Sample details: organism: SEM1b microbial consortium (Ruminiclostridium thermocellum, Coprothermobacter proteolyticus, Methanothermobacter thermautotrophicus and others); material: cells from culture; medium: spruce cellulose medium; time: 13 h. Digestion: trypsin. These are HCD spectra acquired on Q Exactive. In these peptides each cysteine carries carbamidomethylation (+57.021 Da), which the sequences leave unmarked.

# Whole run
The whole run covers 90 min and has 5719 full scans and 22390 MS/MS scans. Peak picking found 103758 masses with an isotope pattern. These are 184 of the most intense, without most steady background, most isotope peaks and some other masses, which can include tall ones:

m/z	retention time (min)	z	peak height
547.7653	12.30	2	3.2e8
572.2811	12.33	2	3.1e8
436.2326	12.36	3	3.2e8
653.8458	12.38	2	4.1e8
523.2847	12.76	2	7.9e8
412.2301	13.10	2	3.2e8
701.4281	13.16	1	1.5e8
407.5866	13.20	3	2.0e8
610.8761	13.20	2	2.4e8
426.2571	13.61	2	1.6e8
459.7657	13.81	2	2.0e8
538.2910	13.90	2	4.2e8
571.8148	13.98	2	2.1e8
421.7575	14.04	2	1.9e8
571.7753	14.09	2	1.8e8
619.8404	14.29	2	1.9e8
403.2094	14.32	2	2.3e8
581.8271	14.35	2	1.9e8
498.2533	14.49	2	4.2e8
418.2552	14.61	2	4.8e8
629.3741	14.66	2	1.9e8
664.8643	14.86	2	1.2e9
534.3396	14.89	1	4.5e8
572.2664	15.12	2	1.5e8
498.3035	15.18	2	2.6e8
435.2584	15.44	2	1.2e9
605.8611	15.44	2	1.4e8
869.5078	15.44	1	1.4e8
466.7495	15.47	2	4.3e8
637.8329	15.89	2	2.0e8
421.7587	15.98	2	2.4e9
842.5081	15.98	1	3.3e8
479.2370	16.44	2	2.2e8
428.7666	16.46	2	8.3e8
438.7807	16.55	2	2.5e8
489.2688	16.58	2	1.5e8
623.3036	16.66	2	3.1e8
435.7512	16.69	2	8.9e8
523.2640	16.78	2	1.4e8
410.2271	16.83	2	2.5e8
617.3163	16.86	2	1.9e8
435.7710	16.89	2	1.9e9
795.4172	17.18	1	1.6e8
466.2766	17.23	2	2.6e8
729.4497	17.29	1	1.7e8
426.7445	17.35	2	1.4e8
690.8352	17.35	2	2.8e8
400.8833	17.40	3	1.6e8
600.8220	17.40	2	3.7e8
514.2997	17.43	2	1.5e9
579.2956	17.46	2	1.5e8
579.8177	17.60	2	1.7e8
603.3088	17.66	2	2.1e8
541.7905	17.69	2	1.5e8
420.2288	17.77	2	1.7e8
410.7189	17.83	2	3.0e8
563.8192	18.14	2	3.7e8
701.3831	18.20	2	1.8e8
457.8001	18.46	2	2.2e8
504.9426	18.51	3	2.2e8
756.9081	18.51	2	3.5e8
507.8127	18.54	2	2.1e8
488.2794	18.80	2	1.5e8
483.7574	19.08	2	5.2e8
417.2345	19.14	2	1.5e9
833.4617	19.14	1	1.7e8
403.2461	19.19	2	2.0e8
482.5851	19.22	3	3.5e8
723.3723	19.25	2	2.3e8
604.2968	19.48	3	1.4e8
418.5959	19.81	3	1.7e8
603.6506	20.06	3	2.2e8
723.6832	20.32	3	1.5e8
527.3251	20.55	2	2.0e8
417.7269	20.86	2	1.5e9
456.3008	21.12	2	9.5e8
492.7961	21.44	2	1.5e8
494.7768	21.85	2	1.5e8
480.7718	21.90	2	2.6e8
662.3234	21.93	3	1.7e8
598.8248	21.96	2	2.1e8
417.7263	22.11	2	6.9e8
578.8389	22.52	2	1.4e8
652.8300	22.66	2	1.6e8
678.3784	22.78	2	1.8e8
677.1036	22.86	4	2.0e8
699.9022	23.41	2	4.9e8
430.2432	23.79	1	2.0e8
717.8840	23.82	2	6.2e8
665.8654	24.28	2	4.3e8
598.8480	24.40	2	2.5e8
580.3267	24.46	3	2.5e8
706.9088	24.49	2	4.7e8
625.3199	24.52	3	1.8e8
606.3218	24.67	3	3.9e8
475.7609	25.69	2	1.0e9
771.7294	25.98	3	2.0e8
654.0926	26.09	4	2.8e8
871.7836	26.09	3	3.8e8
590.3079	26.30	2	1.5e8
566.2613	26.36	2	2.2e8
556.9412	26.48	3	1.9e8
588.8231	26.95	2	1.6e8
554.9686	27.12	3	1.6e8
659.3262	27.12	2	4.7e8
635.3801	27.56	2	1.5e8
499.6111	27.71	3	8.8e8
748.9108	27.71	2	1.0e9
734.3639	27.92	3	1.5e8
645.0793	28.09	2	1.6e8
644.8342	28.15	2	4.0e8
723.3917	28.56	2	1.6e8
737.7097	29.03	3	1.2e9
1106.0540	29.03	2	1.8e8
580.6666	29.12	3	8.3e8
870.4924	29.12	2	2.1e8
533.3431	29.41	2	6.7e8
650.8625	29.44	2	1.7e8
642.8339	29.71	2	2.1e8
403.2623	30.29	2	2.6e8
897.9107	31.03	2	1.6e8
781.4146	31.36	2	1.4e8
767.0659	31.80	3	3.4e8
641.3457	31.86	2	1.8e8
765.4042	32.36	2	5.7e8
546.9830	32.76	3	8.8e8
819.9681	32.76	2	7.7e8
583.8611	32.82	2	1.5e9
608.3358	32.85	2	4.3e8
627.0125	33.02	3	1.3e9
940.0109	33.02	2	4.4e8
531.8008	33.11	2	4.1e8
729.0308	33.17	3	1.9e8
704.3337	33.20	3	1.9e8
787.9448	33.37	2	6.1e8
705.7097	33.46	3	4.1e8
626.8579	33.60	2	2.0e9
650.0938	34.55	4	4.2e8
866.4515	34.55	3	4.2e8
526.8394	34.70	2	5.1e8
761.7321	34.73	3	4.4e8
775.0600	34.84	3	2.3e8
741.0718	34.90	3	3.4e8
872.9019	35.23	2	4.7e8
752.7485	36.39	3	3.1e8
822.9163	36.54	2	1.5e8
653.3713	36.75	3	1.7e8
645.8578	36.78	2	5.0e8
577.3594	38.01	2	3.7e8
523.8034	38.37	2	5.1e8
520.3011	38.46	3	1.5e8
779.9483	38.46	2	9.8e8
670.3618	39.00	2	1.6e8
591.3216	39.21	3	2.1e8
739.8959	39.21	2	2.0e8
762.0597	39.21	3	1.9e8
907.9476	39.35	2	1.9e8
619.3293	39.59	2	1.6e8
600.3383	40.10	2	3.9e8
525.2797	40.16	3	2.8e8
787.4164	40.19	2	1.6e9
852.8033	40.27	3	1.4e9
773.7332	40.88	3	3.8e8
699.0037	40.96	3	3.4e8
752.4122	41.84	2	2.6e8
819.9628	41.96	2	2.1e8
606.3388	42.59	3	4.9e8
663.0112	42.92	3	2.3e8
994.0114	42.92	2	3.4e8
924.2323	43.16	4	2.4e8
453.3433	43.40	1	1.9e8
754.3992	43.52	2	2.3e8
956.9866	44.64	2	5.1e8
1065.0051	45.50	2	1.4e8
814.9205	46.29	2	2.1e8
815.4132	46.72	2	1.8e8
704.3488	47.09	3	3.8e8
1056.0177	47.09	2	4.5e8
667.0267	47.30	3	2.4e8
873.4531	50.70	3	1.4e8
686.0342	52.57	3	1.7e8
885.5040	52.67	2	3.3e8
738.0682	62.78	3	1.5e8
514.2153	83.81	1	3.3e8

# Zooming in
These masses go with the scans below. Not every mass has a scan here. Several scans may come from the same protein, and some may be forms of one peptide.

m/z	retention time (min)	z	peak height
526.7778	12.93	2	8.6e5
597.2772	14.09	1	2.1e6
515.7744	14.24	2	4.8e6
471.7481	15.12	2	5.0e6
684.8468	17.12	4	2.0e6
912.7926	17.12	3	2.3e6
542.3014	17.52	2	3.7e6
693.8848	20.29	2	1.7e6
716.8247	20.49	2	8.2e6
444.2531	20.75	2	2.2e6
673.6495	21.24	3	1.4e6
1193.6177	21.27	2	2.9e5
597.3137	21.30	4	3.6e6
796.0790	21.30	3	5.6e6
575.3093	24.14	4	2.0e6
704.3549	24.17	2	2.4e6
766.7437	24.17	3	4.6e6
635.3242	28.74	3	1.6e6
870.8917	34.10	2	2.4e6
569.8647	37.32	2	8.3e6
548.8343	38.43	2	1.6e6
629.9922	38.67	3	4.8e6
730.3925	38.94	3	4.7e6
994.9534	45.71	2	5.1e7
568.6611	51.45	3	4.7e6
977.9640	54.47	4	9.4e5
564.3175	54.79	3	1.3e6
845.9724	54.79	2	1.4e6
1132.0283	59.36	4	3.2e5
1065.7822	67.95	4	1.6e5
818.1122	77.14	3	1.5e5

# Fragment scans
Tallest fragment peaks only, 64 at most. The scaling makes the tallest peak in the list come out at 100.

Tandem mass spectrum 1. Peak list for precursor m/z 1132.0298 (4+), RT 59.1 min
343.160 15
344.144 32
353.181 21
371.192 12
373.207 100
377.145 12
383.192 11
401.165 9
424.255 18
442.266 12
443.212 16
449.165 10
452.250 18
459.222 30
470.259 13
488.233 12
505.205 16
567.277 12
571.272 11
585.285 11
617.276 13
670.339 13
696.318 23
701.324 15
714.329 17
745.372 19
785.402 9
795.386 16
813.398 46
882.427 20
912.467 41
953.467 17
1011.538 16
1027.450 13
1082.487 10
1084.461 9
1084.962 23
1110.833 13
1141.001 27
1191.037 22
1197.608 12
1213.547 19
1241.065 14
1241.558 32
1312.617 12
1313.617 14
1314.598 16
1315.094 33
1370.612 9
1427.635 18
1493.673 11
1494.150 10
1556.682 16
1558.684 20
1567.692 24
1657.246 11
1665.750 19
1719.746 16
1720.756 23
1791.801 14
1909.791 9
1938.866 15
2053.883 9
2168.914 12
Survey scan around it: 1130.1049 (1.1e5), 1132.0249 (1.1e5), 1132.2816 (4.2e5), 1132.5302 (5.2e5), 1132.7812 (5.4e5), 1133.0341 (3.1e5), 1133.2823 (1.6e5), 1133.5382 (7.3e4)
Top hit: ELAGVDEVVVADPVFDNQFTVIDDFAYEDVMEAHKEDPEK [near certain]
Marked peaks:
ion	m/z
internal AGVD	343.160
internal VDE	344.144
b4-H2O+	353.181
b4+	371.192
y3+	373.207
internal FDN	377.145
internal VADP	383.192
internal GVDE	401.165
a5+	442.266
internal VDEV	443.212
internal DDFA	449.165
b5-H2O+	452.250
internal DPVF	459.222
b5+	470.259
y4+	488.233
internal FDNQ	505.205
b6-H2O+	567.277
b6+	585.285
y5+	617.276
b7-H2O+	696.318
internal PVFDNQ	701.324
b7+	714.329
y6+	745.372
a8+	785.402
b8-H2O+	795.386
b8+	813.398
y7+	882.427
b9+	912.467
y8+	953.467
b10+	1011.538
y18++	1084.461
y18++ iso1	1084.962
y19++	1141.001
b12+	1197.608
y10+	1213.547
y21++	1241.065
y21++ iso1	1241.558
y11+	1312.617
y11+ iso1	1313.617
y22++	1314.598
y22++ iso1	1315.094
y12+	1427.635
y13+	1556.682
y14+	1719.746
y14+ iso1	1720.756

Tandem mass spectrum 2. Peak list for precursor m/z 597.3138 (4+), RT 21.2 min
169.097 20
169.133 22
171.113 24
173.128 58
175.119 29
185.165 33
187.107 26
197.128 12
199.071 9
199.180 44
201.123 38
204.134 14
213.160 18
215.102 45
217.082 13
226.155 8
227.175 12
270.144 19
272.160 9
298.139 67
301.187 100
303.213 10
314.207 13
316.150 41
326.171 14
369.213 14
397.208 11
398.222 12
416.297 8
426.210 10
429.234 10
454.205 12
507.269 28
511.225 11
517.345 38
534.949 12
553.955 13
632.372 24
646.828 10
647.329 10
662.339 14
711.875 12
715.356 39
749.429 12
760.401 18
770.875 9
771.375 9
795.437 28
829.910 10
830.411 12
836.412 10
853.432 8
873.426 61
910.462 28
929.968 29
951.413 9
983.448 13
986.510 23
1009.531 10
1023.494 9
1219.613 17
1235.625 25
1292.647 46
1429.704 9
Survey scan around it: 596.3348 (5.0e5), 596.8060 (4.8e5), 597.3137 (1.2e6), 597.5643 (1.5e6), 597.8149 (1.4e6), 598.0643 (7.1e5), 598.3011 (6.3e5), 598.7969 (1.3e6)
Top hit: VDTVLISTQHGPEVDYDTIKR [near certain]
Marked peaks:
ion	m/z
internal TV-CO	173.128
y1+	175.119
internal VL-CO	185.165
a2+	187.107
internal DT-H2O	199.071
internal LI-CO	199.180
internal TV	201.123
internal VL	213.160
b2+	215.102
internal DT	217.082
internal LI	227.175
b3-H2O+	298.139
y2+	303.213
internal TVL	314.207
b3+	316.150
internal PEV	326.171
b4-H2O+	397.208
y6++	398.222
y3+	416.297
internal DTVL	429.234
internal STQH	454.205
y4+	517.345
y5+	632.372
y11++	646.828
y11++ iso1	647.329
y12++	715.356
y13-NH3++	770.875
y13-NH3++ iso1	771.375
y6+	795.437
y14++	829.910
y14++ iso1	830.411
y15++	873.426
y7+	910.462
y16++	929.968
y17++	986.510
y8+	1009.531
y10+	1235.625
y11+	1292.647
y12+	1429.704

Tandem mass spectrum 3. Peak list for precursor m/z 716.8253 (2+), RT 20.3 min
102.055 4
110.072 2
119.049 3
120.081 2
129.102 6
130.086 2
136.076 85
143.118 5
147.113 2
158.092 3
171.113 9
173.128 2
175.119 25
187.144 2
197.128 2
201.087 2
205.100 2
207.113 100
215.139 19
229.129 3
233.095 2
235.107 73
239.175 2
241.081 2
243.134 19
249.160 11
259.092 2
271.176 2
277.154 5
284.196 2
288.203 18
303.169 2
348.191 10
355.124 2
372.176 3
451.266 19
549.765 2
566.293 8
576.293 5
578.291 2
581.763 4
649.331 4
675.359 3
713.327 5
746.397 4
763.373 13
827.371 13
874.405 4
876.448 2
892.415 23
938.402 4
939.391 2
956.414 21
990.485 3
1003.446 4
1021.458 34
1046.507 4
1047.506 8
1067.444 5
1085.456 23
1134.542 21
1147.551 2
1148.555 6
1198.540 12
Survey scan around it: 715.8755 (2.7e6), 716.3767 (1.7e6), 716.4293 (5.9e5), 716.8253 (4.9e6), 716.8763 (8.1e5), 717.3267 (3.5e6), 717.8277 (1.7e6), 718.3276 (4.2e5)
Top hit: no peptide assigned
Several fragments fit a peptide of similar m/z: VALTGNEAVAQAMR (2+, m/z 715.88): b2+ 171.113, y1+ 175.119, b3+ 284.196, y5+ 576.293, y6+ 675.359, y7+ 746.397, y10+ 1046.507, y11+ 1147.551

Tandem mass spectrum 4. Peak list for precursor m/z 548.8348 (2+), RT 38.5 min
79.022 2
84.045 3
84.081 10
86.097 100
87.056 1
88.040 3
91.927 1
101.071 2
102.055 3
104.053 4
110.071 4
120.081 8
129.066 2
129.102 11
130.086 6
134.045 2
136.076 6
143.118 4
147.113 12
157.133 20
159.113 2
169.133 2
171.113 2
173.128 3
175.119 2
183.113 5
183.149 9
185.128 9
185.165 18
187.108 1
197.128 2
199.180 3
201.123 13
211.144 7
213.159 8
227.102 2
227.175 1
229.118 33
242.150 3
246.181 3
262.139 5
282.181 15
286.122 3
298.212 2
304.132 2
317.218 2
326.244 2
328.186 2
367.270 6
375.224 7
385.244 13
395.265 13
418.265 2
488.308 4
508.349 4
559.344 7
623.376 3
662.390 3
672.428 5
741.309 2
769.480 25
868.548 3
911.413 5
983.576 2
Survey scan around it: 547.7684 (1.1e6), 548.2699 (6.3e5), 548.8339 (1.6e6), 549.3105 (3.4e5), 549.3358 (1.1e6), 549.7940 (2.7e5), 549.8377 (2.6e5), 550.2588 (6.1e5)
Top hit: LDVPLAIIDK [near certain]
Marked peaks:
ion	m/z
imm K-NH3	84.081
imm L/I	86.097
imm D	88.040
y1-H2O+	129.102
y1-NH3+	130.086
y1+	147.113
internal LA-CO	157.133
internal VP-CO	169.133
internal PL-CO	183.149
internal LA	185.128
internal VP	197.128
internal II-CO	199.180
a2+	201.123
internal PL	211.144
internal II	227.175
b2+	229.118
y2+	262.139
internal PLA	282.181
internal LAI	298.212
b3+	328.186
y3+	375.224
y7++	385.244
internal PLAI	395.265
y4+	488.308
internal PLAII	508.349
y5+	559.344
internal PLAIID	623.376
y6+	672.428
y7+	769.480
y8+	868.548
y9+	983.576

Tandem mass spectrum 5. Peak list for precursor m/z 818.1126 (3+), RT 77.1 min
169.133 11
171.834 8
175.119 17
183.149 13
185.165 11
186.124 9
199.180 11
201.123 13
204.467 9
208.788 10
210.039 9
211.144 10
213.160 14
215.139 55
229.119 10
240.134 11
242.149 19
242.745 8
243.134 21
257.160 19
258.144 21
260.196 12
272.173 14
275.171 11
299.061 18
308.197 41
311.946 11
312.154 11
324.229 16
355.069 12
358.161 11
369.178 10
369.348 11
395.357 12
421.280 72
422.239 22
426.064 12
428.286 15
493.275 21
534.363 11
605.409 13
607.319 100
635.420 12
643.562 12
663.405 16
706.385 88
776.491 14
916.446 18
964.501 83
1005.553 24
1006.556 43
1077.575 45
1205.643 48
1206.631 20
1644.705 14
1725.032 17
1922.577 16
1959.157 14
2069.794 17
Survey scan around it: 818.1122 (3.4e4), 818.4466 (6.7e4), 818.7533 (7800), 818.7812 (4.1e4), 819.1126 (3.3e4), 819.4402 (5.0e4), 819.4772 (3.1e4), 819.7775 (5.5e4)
Top hit: IEPPLIIGDEEIQWLVNAFQK [near certain]
Marked peaks:
ion	m/z
a2+	215.139
b2+	243.134
y2-H2O+	257.160
y2-NH3+	258.144
y2+	275.171
internal PPL	308.197
internal PLI	324.229
internal PPLI	421.280
y3+	422.239
y4+	493.275
internal PPLII	534.363
y5+	607.319
b6+	663.405
y6+	706.385
b7+	776.491
y8+	1005.553
b10+	1077.575
b11+	1206.631

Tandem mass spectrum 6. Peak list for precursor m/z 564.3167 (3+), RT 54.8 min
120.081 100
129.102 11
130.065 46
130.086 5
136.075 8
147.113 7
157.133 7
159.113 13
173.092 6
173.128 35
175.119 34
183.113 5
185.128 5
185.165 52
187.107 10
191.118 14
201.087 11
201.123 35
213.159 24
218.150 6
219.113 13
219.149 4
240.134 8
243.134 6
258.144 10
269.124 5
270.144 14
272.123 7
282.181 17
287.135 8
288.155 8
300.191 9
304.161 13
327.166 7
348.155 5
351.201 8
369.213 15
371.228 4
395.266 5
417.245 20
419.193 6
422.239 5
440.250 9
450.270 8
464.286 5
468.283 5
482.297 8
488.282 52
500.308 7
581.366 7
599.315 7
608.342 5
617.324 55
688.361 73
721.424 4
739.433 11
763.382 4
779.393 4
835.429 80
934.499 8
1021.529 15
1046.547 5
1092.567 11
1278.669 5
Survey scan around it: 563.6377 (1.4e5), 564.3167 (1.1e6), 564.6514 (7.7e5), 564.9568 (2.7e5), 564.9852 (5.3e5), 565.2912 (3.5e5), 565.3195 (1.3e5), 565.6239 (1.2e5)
Top hit: IVSLSVASVFAEAIER [near certain]
Marked peaks:
ion	m/z
imm F	120.081
internal AI-CO	157.133
internal VS-CO	159.113
internal AE-CO	173.092
internal SL-CO	173.128
y1+	175.119
internal SL-H2O	183.113
internal AI	185.128
a2+	185.165
internal VS	187.107
internal FA-CO	191.118
internal AE	201.087
internal SL	201.123
b2+	213.159
internal FA	219.113
internal SVA-H2O	240.134
internal IE	243.134
internal SVA	258.144
internal SLS-H2O	270.144
internal AEA	272.123
b3-H2O+	282.181
y2-NH3+	287.135
internal SLS	288.155
b3+	300.191
y2+	304.161
internal FAE	348.155
internal LSVA	371.228
b4-H2O+	395.266
y3+	417.245
internal FAEA	419.193
b5-H2O+	482.297
y4+	488.282
b5+	500.308
b6-H2O+	581.366
y5-H2O+	599.315
y5+	617.324
y6+	688.361
b8-H2O+	739.433
y7+	835.429
y8+	934.499
y9+	1021.529
y10+	1092.567
y12+	1278.669

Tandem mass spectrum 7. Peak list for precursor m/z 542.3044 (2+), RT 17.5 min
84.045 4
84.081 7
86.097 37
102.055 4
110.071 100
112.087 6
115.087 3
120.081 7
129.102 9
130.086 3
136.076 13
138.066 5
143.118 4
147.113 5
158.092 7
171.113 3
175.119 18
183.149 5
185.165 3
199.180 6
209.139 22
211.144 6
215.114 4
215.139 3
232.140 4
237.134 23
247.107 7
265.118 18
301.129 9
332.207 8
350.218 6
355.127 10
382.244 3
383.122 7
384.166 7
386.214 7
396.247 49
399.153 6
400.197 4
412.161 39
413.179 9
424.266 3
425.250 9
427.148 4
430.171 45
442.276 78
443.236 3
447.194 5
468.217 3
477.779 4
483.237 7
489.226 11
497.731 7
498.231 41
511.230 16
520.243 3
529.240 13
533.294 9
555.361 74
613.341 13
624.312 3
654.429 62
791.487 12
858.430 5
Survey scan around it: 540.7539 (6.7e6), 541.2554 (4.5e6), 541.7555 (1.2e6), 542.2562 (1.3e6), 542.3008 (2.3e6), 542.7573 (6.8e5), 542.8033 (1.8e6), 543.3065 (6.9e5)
Top hit: EYHVIPLGR [very likely]
Marked peaks:
ion	m/z
imm E-H2O	84.045
imm L/I	86.097
a1+	102.055
imm H	110.071
imm R-NH3	112.087
imm Y	136.076
internal LG-CO	143.118
y1-NH3+	158.092
internal LG	171.113
y1+	175.119
internal IP-CO	183.149
internal HV-CO	209.139
internal IP	211.144
y2-NH3+	215.114
y2+	232.140
internal HV	237.134
a2+	265.118
internal YH	301.129
internal HVI	350.218
y7++	396.247
internal YHV	400.197
b3-H2O+	412.161
y4-H2O+	424.266
y4-NH3+	425.250
b3+	430.171
y4+	442.276
y8++	477.779
b4-H2O+	511.230
b4+	529.240
precursor-H2O++	533.294
y5+	555.361
b5-H2O+	624.312
y6+	654.429
y7+	791.487

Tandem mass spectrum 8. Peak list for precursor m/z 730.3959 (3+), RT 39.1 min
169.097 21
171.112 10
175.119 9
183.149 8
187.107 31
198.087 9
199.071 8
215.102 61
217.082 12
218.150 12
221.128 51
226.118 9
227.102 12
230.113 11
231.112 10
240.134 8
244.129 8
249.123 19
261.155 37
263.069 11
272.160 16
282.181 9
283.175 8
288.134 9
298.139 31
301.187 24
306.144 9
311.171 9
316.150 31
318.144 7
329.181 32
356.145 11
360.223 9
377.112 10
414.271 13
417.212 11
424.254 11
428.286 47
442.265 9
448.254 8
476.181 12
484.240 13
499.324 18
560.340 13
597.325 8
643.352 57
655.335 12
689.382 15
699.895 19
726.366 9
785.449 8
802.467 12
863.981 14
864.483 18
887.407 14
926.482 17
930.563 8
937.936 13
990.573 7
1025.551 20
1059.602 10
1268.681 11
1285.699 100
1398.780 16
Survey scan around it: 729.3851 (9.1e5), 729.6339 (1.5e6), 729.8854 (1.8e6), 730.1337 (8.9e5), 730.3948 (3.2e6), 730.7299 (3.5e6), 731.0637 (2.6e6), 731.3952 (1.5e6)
Top hit: VDTFGTGIIPEEKIESLVNK [near certain]
Marked peaks:
ion	m/z
internal GI	171.112
a2+	187.107
internal DT-H2O	199.071
b2+	215.102
internal DT	217.082
internal TF-CO	221.128
internal PE	227.102
internal TF-H2O	231.112
y2-NH3+	244.129
internal TF	249.123
y2+	261.155
y5-NH3++	272.160
internal TFG-H2O	288.134
b3-H2O+	298.139
internal TFG	306.144
b3+	316.150
internal GTGI	329.181
internal PEE	356.145
y3+	360.223
internal PEEK	484.240
y5+	560.340
internal PEEKI	597.325
y11++	643.352
y6+	689.382
y12++	699.895
internal PEEKIE	726.366
y7+	802.467
y16++	863.981
y16++ iso1	864.483
y8+	930.563
y9+	1059.602
y11-NH3+	1268.681
y11+	1285.699
y12+	1398.780

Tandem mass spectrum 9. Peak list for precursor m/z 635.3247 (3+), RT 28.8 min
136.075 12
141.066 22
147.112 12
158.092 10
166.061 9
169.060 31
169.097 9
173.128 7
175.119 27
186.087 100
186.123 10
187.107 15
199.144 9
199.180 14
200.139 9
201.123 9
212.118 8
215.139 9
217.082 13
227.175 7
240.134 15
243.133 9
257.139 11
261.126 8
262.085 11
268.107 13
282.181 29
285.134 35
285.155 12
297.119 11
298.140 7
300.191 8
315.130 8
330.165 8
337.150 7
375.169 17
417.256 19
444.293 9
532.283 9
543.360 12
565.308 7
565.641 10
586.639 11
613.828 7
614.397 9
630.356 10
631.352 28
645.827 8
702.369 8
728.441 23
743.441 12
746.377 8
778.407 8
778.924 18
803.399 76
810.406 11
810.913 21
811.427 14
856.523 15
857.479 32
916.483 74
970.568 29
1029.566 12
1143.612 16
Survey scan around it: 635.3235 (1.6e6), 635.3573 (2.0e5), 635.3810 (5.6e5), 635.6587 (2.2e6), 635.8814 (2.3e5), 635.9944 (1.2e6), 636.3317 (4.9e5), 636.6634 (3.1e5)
Top hit: ANVSEIM(ox)NIIGDVDNKR [near certain]
Marked peaks:
ion	m/z
a2+	158.092
b2-NH3+	169.060
internal VS-H2O	169.097
y1+	175.119
b2+	186.087
internal VS	187.107
internal II-CO	199.180
internal EI-CO	215.139
internal SE	217.082
internal II	227.175
internal EI	243.133
internal IM(ox)	261.126
internal M(ox)N	262.085
b3+	285.155
internal SEI	330.165
internal IM(ox)N	375.169
y3+	417.256
y4+	532.283
y11-CH4SO++	613.828
y5+	631.352
y11++	645.827
y12++	702.369
y6+	746.377
y14-CH4SO++	778.407
y7+	803.399
y14++	810.406
y14++ iso1	810.913
y8+	916.483
y9+	1029.566
y10+	1143.612

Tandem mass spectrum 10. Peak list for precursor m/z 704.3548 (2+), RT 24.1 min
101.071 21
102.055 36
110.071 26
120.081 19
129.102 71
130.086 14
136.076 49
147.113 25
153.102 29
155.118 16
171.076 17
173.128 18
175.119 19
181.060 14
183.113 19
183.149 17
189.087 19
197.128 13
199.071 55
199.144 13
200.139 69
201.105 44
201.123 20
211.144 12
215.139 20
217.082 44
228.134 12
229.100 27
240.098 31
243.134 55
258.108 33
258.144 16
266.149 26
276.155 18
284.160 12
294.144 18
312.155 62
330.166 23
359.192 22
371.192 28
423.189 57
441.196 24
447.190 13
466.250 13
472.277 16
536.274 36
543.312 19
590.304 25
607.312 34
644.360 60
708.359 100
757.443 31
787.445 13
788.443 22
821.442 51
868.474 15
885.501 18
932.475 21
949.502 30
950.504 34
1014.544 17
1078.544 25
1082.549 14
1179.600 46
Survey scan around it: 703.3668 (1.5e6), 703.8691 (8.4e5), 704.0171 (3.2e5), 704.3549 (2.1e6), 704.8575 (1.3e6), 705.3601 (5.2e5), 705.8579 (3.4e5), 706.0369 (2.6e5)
Top hit: ESLEQITALM(ox)EK [near certain]
Marked peaks:
ion	m/z
imm Q	101.071
a1+	102.055
y1-H2O+	129.102
y1-NH3+	130.086
y1+	147.113
a2+	189.087
b2-H2O+	199.071
b2+	217.082
y2-H2O+	258.144
y2+	276.155
b3-H2O+	312.155
b3+	330.166
y3-CH4SO+	359.192
internal LEQ	371.192
y3+	423.189
b4-H2O+	441.196
y8-H2O++	466.250
y4-CH4SO+	472.277
y4+	536.274
y5-CH4SO+	543.312
y5+	607.312
y6-CH4SO+	644.360
y6+	708.359
y7-CH4SO+	757.443
y7+	821.442
y8-CH4SO+	885.501
y8-NH3+	932.475
y8+	949.502
y8+ iso1	950.504
y9-CH4SO+	1014.544
y9+	1078.544

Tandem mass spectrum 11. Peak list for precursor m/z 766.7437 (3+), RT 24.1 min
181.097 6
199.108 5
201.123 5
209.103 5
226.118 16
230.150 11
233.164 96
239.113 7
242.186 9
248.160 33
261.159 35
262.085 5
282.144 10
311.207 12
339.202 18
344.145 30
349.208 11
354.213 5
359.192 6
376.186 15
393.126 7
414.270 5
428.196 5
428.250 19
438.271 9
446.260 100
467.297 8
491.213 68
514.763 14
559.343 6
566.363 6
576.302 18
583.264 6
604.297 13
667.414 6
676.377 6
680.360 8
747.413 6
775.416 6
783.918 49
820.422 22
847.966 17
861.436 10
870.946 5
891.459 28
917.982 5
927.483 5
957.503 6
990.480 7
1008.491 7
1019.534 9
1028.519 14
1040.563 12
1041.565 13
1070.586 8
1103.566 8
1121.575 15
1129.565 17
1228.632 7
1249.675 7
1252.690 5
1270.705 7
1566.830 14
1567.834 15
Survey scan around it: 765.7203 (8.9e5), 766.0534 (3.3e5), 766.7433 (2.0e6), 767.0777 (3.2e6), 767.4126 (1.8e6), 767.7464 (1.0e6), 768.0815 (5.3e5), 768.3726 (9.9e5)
Top hit: FIDDIKPGAIVTHACTIPTTK [near certain]
Marked peaks:
ion	m/z
internal PT-H2O	181.097
internal PT	199.108
internal VT	201.123
internal HA	209.103
internal PGA	226.118
y2-H2O+	230.150
a2+	233.164
internal TH	239.113
internal IK	242.186
y2+	248.160
b2+	261.159
internal CT	262.085
internal PGAI	339.202
internal IDD	344.145
y3+	349.208
internal KPGA	354.213
b3+	376.186
y4-H2O+	428.250
internal PGAIV	438.271
y4+	446.260
b4+	491.213
y9++	514.763
y5+	559.343
a5+	576.302
b5+	604.297
y15++	783.918
y7+	820.422
y16++	847.966
b16-H2O++	861.436
y8+	891.459
b17-H2O++	917.982
b9+	957.503
y19++	1019.534
y9+	1028.519
b10+	1070.586
y10+	1129.565
y11+	1228.632
b12-H2O+	1252.690
b12+	1270.705
y15+	1566.830
y15+ iso1	1567.834

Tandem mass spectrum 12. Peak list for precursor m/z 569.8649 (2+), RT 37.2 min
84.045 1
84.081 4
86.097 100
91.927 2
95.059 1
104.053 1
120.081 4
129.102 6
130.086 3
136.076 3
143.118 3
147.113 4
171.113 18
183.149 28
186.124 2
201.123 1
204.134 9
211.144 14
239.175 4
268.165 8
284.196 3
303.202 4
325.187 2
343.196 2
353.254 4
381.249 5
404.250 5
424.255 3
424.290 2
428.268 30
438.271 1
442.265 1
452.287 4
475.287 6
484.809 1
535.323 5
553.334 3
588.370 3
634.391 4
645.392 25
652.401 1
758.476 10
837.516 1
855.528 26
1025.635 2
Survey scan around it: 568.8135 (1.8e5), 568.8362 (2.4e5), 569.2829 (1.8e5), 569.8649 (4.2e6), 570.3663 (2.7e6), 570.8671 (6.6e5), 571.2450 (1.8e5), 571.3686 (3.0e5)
Top hit: IGLPLGLATVGK [near certain]
Marked peaks:
ion	m/z
imm K-NH3	84.081
imm L/I	86.097
y1-H2O+	129.102
y1-NH3+	130.086
a2+	143.118
y1+	147.113
b2+	171.113
internal LP-CO	183.149
y2-H2O+	186.124
internal TV	201.123
y2+	204.134
internal LP	211.144
internal GLP	268.165
b3+	284.196
y3+	303.202
internal GLAT	343.196
a4+	353.254
b4+	381.249
y4+	404.250
y9++	428.268
internal PLGLA	452.287
y5+	475.287
y10++	484.809
internal PLGLAT	553.334
y6+	588.370
y7+	645.392
y8+	758.476
y9-H2O+	837.516
y9+	855.528
y11+	1025.635

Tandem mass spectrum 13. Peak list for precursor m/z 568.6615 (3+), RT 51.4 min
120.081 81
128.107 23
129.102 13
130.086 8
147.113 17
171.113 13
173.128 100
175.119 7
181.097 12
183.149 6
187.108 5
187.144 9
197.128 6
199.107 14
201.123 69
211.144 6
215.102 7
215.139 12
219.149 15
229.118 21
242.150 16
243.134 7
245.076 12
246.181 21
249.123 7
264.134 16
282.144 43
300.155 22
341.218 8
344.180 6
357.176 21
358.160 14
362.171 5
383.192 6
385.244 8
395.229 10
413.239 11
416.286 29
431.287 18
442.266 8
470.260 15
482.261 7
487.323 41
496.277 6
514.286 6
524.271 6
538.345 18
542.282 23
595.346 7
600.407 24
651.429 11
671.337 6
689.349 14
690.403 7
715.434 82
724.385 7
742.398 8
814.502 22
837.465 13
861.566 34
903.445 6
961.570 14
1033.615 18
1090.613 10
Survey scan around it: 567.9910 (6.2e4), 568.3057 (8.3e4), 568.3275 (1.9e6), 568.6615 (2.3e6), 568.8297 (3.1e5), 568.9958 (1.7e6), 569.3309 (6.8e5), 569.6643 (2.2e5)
Top hit: TVIDEIGDPLIHLLR [toss-up]; TVIDEIGDPLIHIIR [toss-up]
I/L variants: identical fragment masses.
Marked peaks (best match):
ion	m/z
a2+	173.128
y1+	175.119
b2+	201.123
internal EIG-H2O	282.144
internal EIG	300.155
internal IDE	358.160
internal IGDP	383.192
y7++	431.287
y4+	538.345
y5+	651.429
y7+	861.566
y9+	1033.615

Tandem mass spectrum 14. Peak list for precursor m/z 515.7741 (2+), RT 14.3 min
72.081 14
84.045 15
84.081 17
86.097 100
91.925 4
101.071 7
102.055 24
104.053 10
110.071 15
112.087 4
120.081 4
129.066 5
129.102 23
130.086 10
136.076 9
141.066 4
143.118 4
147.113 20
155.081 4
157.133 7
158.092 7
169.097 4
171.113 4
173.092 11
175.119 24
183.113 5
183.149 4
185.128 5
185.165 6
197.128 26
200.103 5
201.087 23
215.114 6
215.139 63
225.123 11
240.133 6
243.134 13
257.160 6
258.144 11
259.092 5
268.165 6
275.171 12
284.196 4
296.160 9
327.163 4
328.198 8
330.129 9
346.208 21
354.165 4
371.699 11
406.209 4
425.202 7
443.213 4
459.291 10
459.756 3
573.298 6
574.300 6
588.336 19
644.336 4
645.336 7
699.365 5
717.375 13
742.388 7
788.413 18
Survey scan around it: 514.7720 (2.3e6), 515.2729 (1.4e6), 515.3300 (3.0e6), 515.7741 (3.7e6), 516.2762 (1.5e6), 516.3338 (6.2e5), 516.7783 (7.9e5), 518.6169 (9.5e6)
Top hit: ELAEEIAQK [near certain]
Marked peaks:
ion	m/z
imm E-H2O	84.045
imm K-NH3	84.081
imm L/I	86.097
imm Q	101.071
a1+	102.055
y1-H2O+	129.102
y1-NH3+	130.086
y1+	147.113
internal LA-CO	157.133
internal AE-CO	173.092
internal LA	185.128
internal AQ	200.103
internal AE	201.087
a2+	215.139
b2-H2O+	225.123
b2+	243.134
y2-H2O+	257.160
y2-NH3+	258.144
internal EE	259.092
y2+	275.171
b3-H2O+	296.160
y3-H2O+	328.198
internal AEE	330.129
y3+	346.208
b4-H2O+	425.202
b4+	443.213
y4+	459.291
y5+	588.336
y6-H2O+	699.365
y6+	717.375
y7+	788.413

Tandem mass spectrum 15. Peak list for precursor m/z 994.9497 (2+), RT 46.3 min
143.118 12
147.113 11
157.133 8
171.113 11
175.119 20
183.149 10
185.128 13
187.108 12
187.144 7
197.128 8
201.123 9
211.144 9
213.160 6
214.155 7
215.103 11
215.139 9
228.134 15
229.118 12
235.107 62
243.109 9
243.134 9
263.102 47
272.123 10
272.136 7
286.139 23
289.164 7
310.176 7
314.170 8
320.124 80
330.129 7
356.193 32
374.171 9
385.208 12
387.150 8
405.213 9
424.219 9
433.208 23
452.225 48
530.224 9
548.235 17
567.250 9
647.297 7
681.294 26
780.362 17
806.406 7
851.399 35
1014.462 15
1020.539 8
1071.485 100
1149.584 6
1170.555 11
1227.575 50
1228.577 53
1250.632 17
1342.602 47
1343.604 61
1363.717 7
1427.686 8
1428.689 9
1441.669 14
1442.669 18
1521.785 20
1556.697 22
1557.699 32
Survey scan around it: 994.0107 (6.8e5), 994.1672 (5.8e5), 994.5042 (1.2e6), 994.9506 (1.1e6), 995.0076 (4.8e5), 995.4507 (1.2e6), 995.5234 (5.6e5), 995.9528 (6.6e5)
Top hit: DFGLDVDGVGYAVNDYNR [likely]
Marked peaks:
ion	m/z
internal GL-CO	143.118
internal GL	171.113
y1+	175.119
internal DV-CO	187.108
internal LD-CO	201.123
internal DV	215.103
internal LD	229.118
a2+	235.107
b2+	263.102
internal VDG	272.123
y2-NH3+	272.136
internal GLD	286.139
y2+	289.164
b3+	320.124
internal DVD	330.129
internal GLDV	385.208
internal DVDG	387.150
a4+	405.213
b4+	433.208
y3+	452.225
b5-H2O+	530.224
b5+	548.235
y4+	567.250
b6+	647.297
y5+	681.294
y6+	780.362
y7+	851.399
y8+	1014.462
y9+	1071.485
y10+	1170.555
y11+	1227.575
y11+ iso1	1228.577
y12+	1342.602
y12+ iso1	1343.604
y13+	1441.669
y13+ iso1	1442.669
y14+	1556.697
y14+ iso1	1557.699

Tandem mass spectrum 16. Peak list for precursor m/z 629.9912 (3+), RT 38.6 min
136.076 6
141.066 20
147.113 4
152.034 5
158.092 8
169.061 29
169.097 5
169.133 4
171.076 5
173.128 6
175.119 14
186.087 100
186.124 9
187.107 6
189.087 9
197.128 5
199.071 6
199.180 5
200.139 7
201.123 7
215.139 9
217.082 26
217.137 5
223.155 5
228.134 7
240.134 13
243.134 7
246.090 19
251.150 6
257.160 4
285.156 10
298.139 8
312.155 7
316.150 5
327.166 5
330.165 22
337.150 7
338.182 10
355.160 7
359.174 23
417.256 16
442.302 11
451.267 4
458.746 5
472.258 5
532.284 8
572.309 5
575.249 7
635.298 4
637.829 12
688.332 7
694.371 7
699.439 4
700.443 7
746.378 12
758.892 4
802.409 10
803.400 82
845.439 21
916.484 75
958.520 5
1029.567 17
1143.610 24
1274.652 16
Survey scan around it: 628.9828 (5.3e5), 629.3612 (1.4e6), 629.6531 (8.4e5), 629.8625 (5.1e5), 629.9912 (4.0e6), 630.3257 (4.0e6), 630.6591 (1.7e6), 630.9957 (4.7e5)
Against scan 9, this peptide measures about 16.00 Da lighter. Shared peaks include scan 9's y1+, y3+, y4+, y6+, y7+, y8+, y9+ and y10+. Moved by the same mass, divided by the ion's charge: that scan's y11++ to 637.829, y12++ to 694.371, y14++ to 802.409.
Top hit: ANVSEIMNIIGDVDNKR [near certain]
Marked peaks:
ion	m/z
a2+	158.092
b2-NH3+	169.061
internal VS-H2O	169.097
y1+	175.119
b2+	186.087
internal VS	187.107
internal SE-CO	189.087
internal SE-H2O	199.071
internal NI-CO	200.139
internal EI-CO	215.139
internal SE	217.082
internal NI	228.134
internal EI	243.134
internal MN	246.090
a3+	257.160
b3+	285.156
internal VSE-H2O	298.139
internal SEI-H2O	312.155
internal VSE	316.150
internal SEI	330.165
b4-NH3+	355.160
internal IMN	359.174
y3+	417.256
y8++	458.746
internal IMNI	472.258
y4+	532.284
y10++	572.309
y11++	637.829
y12++	694.371
y6+	746.378
y13++	758.892
y14++	802.409
y7+	803.400
y8+	916.484
y9+	1029.567
y10+	1143.610
y11+	1274.652

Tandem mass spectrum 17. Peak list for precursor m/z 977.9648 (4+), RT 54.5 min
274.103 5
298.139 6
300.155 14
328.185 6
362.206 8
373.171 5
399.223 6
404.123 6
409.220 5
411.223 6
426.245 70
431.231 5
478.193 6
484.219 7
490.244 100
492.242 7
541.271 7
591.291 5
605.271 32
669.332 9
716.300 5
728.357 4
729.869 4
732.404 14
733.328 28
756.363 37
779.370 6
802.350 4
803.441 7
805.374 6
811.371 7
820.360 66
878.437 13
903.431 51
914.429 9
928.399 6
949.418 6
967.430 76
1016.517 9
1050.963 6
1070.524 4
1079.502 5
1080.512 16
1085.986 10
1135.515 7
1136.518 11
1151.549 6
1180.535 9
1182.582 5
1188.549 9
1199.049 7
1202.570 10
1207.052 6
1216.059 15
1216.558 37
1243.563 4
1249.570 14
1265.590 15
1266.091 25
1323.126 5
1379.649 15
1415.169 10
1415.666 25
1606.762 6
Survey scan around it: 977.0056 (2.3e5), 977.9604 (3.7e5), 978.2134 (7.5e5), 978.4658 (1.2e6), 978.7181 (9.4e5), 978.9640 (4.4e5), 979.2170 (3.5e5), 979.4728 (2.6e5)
Top hit: LFTSESVTEGHPDKICDQISDAVLDAIFSQDPM(ox)AR [very likely]
Marked peaks:
ion	m/z
internal SDA	274.103
internal LDA	300.155
internal VLD	328.185
b3+	362.206
internal SDAV	373.171
internal DAVL	399.223
internal CDQ	404.123
y4-CH4SO+	426.245
b4-H2O+	431.231
internal FSQD	478.193
y8++	484.219
y4+	490.244
y5-CH4SO+	541.271
y5+	605.271
y6-CH4SO+	669.332
y6-NH3+	716.300
y6+	733.328
y7-CH4SO+	756.363
y7-H2O+	802.350
y7+	820.360
y8-CH4SO+	903.431
y8-H2O+	949.418
y8+	967.430
y9-CH4SO+	1016.517
b19++	1079.502
y9+	1080.512
y10+	1151.549
b21++	1180.535
b11+	1188.549
b22-H2O++	1207.052
b22++	1216.059
b22++ iso1	1216.558
b23++	1265.590
b23++ iso1	1266.091
y12+	1379.649
b26++	1415.169
b26++ iso1	1415.666

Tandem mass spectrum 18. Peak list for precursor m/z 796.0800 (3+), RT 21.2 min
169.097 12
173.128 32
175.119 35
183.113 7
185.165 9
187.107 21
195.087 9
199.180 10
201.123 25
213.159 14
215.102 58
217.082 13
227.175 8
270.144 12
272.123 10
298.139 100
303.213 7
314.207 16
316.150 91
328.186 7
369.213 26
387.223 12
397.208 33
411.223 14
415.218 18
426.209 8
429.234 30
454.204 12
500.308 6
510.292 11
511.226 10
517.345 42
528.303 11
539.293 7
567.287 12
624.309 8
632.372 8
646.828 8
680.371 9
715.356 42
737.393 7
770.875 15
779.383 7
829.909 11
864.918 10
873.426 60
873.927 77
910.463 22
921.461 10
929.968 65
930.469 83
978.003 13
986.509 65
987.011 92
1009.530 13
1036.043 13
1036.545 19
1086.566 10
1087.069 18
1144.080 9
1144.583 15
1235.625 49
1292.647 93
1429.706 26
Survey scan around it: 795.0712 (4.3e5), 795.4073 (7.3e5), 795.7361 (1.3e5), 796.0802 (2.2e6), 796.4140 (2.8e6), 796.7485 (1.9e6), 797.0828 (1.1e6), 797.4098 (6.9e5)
The same neutral mass as scan 2, in a different charge state and at about the same time. The peaks in common include scan 2's y11+, y11++, y12+, y12++, y14++, y15++, y16++ and y17++.
Top hit: VDTVLISTQHGPEVDYDTIKR [near certain]
Marked peaks:
ion	m/z
internal TV-CO	173.128
y1+	175.119
internal TV-H2O	183.113
internal VL-CO	185.165
a2+	187.107
internal HG	195.087
internal LI-CO	199.180
internal TV	201.123
internal VL	213.159
b2+	215.102
internal DT	217.082
internal LI	227.175
b3-H2O+	298.139
y2+	303.213
internal TVL	314.207
b3+	316.150
a4+	387.223
b4-H2O+	397.208
b4+	415.218
internal DTVL	429.234
internal STQH	454.204
a5+	500.308
b5-H2O+	510.292
y4+	517.345
b5+	528.303
y5+	632.372
y11++	646.828
y12++	715.356
y13-NH3++	770.875
y13++	779.383
y14++	829.909
y15-NH3++	864.918
y15++	873.426
y15++ iso1	873.927
y7+	910.463
y16-NH3++	921.461
y16++	929.968
y16++ iso1	930.469
y17-NH3++	978.003
y17++	986.509
y17++ iso1	987.011
y8+	1009.530
y18++	1036.043
y18++ iso1	1036.545
y19++	1086.566
y19++ iso1	1087.069
y20++	1144.080
y20++ iso1	1144.583
y10+	1235.625
y11+	1292.647
y12+	1429.706

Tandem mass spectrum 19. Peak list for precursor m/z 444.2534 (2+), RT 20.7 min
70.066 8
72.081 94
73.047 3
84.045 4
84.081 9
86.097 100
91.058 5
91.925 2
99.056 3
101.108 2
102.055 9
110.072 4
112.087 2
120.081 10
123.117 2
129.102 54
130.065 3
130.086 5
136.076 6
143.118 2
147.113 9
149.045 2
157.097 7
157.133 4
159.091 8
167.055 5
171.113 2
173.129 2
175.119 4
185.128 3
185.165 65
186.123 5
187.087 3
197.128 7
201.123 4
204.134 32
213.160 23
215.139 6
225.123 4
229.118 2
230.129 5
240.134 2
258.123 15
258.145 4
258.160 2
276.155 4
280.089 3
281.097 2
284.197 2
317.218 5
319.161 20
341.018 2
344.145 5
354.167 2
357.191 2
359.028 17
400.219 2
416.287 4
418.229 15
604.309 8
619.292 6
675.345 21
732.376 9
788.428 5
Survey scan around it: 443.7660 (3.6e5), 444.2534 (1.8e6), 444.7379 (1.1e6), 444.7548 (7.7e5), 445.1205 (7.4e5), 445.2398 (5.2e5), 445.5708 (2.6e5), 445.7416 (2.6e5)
Top hit: VLAWVDGK [near certain]
Marked peaks:
ion	m/z
imm V	72.081
imm K-NH3	84.081
imm L/I	86.097
imm K	101.108
y1-H2O+	129.102
y1-NH3+	130.086
y1+	147.113
internal LA-CO	157.133
imm W	159.091
internal LA	185.128
a2+	185.165
y2-H2O+	186.123
y2+	204.134
b2+	213.160
internal AW-CO	230.129
internal AW	258.123
b3+	284.197
y3+	319.161
internal AWV	357.191
y4-H2O+	400.219
y4+	418.229
y5+	604.309
y6+	675.345
y7+	788.428

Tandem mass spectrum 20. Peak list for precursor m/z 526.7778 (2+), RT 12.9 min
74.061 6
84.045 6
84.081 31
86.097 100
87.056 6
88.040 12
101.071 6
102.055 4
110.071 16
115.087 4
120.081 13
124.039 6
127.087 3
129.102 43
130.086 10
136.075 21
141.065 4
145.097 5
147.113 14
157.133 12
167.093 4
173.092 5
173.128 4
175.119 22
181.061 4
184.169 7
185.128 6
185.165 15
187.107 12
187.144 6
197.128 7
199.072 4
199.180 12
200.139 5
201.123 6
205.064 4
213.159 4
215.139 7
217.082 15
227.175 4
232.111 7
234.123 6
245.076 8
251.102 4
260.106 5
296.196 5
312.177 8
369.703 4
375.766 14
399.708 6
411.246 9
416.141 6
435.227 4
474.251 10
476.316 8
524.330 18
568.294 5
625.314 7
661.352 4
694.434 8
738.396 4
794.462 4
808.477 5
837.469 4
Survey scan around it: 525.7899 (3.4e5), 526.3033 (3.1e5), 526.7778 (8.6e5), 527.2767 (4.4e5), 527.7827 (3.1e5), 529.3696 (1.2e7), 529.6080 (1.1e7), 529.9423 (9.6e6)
Top hit: DENGILVHR [near certain]
Marked peaks:
ion	m/z
imm E-H2O	84.045
imm L/I	86.097
imm N	87.056
a1+	88.040
imm E	102.055
imm H	110.071
y1+	175.119
a2+	217.082
b2+	245.076
y2+	312.177
y3+	411.246
b4+	416.141
y4+	524.330
y6+	694.434
y7+	808.477

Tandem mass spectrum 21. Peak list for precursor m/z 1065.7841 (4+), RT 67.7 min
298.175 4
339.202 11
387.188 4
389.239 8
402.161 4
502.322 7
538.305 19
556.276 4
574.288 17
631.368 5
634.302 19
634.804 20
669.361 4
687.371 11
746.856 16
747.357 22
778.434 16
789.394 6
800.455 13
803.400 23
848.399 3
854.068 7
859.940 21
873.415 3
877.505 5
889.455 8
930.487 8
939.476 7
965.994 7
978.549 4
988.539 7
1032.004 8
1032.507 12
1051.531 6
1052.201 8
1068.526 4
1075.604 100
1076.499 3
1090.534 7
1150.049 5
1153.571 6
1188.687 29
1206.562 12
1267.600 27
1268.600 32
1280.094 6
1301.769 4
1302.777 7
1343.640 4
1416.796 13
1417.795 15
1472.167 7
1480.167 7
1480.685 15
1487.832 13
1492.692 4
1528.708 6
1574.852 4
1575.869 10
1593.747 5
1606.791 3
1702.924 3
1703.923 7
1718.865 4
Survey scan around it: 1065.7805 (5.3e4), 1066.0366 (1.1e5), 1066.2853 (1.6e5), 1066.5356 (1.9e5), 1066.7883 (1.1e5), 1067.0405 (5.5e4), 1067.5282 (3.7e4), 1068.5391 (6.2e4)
Top hit: VGIDKMEEHLDPGALLGTADSM(ox)NFGASADILPTVFEILEK [very likely]
Marked peaks:
ion	m/z
internal PTV	298.175
internal PGAL	339.202
internal SADI	387.188
y3+	389.239
y4+	502.322
y9++	538.305
internal PTVFE	574.288
y5+	631.368
b11++	634.302
b11++ iso1	634.804
internal PTVFEI	687.371
b14++	746.856
b14++ iso1	747.357
y6+	778.434
b15++	803.400
b16++	859.940
y7+	877.505
y8+	978.549
b20++	1032.004
b20++ iso1	1032.507
y9+	1075.604
y10+	1188.687
b11+	1267.600
b11+ iso1	1268.600
y11+	1301.769
y12+	1416.796
y12+ iso1	1417.795
b29++	1480.167
y13+	1487.832
b14+	1492.692
y14+	1574.852
y16+	1702.924
b16+	1718.865

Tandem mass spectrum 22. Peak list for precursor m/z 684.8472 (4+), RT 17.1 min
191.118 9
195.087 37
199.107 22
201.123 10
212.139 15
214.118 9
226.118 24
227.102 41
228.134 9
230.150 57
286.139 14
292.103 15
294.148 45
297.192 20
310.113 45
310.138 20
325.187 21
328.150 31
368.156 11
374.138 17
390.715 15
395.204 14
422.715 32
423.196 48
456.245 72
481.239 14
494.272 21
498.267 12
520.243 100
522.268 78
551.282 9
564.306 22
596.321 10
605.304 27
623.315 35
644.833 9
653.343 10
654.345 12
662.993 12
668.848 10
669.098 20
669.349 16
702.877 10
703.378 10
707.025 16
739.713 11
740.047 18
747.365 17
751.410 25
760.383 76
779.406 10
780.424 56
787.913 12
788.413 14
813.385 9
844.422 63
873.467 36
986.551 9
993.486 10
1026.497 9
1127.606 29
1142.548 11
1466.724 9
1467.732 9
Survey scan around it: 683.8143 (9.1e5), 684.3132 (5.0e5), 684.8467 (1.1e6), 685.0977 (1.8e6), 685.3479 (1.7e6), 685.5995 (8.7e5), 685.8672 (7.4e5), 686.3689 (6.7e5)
Top hit: HGDLVTKPETLNVTSYHPGAVPEM(ox)K [near certain]
Marked peaks:
ion	m/z
b2+	195.087
internal PE-CO	199.107
internal VT	201.123
internal NV	214.118
internal PGA	226.118
internal PE	227.102
internal LN	228.134
y2-CH4SO+	230.150
internal GDL	286.139
b3-H2O+	292.103
y2+	294.148
b3+	310.113
internal PET-H2O	310.138
internal PGAV	325.187
internal PET	328.150
internal PEM(ox)	374.138
y8-CH4SO++	390.715
a4+	395.204
y8++	422.715
b4+	423.196
y4-CH4SO+	456.245
a5+	494.272
y4+	520.243
b5+	522.268
internal PGAVPE	551.282
b11++	596.321
b6-H2O+	605.304
b6+	623.315
b12-NH3++	644.833
b12++	653.343
internal PETLNV	654.345
precursor-CH4SO++++	668.848
precursor-CH4SO++++ iso1	669.098
precursor-CH4SO++++ iso2	669.349
b13++	702.877
b13++ iso1	703.378
b21+++	739.713
b21+++ iso1	740.047
y7+	747.365
b7+	751.410
y8-CH4SO+	780.424
b15-H2O++	787.913
b15-H2O++ iso1	788.413
y8+	844.422
y18++	993.486

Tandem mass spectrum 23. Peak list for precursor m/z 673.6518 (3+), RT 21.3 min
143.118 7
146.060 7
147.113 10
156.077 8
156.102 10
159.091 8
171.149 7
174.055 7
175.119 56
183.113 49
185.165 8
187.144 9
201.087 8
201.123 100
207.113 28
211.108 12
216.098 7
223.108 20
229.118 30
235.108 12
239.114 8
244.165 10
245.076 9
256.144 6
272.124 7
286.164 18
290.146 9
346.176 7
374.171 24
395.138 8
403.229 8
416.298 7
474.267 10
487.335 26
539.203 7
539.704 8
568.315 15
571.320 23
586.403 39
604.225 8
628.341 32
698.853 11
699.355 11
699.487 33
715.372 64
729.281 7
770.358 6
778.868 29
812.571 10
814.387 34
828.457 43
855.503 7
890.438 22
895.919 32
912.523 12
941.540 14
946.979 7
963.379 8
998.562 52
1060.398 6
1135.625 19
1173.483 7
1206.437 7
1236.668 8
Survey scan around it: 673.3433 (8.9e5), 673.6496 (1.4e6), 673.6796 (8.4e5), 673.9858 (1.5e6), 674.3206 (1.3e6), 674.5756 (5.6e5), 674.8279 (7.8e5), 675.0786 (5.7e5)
Top hit: EVYACCTHGLLSGPAIDR [near certain]
Marked peaks:
ion	m/z
y1+	175.119
a2+	201.123
internal YA-CO	207.113
b2-H2O+	211.108
b2+	229.118
internal YA	235.108
internal TH	239.114
y5++	286.164
y2+	290.146
b3-H2O+	374.171
internal YAC	395.138
y3+	403.229
y4+	474.267
b9++	539.704
y11++	568.315
y5+	571.320
y6+	628.341
y13++	698.853
y13++ iso1	699.355
y7+	715.372
y14-NH3++	770.358
y14++	778.868
y15++	814.387
y8+	828.457
y16++	895.919
y9+	941.540
y10+	998.562
b9-H2O+	1060.398
y11+	1135.625
b10-H2O+	1173.483
y12+	1236.668
Probable co-eluting peptide: M(ox)GHM(ox)GSVTEDELLVALKR (3+, m/z 673.34): y3+ 416.298, y4+ 487.335, y5+ 586.403, y6+ 699.487, y7+ 812.571, b11+ 1206.437

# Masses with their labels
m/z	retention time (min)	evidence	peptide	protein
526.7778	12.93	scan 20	DENGILVHR	glf
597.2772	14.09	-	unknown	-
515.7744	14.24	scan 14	ELAEEIAQK	prs
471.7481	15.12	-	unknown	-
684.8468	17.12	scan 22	HGDLVTKPETLNVTSYHPGAVPEM(ox)K	hmd
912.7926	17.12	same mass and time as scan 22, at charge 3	HGDLVTKPETLNVTSYHPGAVPEM(ox)K	hmd
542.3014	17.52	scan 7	EYHVIPLGR	glf
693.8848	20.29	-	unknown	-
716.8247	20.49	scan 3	unknown	-
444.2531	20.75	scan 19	VLAWVDGK	glf
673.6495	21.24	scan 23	EVYACCTHGLLSGPAIDR	prs
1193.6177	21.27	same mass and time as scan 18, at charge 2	VDTVLISTQHGPEVDYDTIKR	metK
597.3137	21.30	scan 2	VDTVLISTQHGPEVDYDTIKR	metK
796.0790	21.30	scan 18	VDTVLISTQHGPEVDYDTIKR	metK
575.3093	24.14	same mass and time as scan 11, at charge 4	FIDDIKPGAIVTHACTIPTTK	hmd
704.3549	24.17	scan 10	ESLEQITALM(ox)EK	hmd
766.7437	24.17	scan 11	FIDDIKPGAIVTHACTIPTTK	hmd
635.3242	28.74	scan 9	ANVSEIM(ox)NIIGDVDNKR	prs
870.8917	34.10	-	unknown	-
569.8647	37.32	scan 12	IGLPLGLATVGK	prs
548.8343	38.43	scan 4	LDVPLAIIDK	prs
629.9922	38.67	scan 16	ANVSEIMNIIGDVDNKR	prs
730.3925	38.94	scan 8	VDTFGTGIIPEEKIESLVNK	metK
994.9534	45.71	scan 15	DFGLDVDGVGYAVNDYNR (uncertain)	-
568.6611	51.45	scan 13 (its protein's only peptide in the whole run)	TVIDEIGDPLIHLLR (I or L uncertain)	Chemotaxis protein CheA (A3DCP9) (rests on one peptide)
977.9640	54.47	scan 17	LFTSESVTEGHPDKICDQISDAVLDAIFSQDPM(ox)AR	metK
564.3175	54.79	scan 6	IVSLSVASVFAEAIER	prs
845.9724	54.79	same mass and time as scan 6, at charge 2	IVSLSVASVFAEAIER	prs
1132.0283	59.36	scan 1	ELAGVDEVVVADPVFDNQFTVIDDFAYEDVMEAHKEDPEK	a variant or close relative of hmd
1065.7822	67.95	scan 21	VGIDKMEEHLDPGALLGTADSM(ox)NFGASADILPTVFEILEK	hmd
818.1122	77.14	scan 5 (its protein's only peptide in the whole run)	IEPPLIIGDEEIQWLVNAFQK	Putrescine aminotransferase (Putrescine--2-oxoglutaricacid transaminase) (PATase) (PAT) (B5Y8A4) (rests on one peptide)

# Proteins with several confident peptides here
- Scans 1, 10, 11, 21 and 22: 5 peptides of 5,10-methenyltetrahydromethanopterin hydrogenase (hmd, O27211, Methanothermobacter thermautotrophicus) or of its close relatives.
- Scans 2, 8, 17 and 18: 3 peptides of S-adenosylmethionine synthase (metK, A3DHM4, Acetivibrio thermocellus). These scans cover residues 5-39, 192-212 and 324-343 of its 397 residues.
- Scans 4, 6, 9, 12, 14, 16 and 23: 6 peptides of Ribose-phosphate pyrophosphokinase (prs, A3DIQ0, Acetivibrio thermocellus). These scans cover residues 18-38, 189-198, 203-219, 247-264 and 290-305 of its 320 residues.
- Scans 7, 19 and 20: 3 peptides of UDP-galactopyranose mutase (glf, B5Y7Q4, Coprothermobacter proteolyticus). These scans cover residues 46-54, 84-91 and 346-354 of its 379 residues.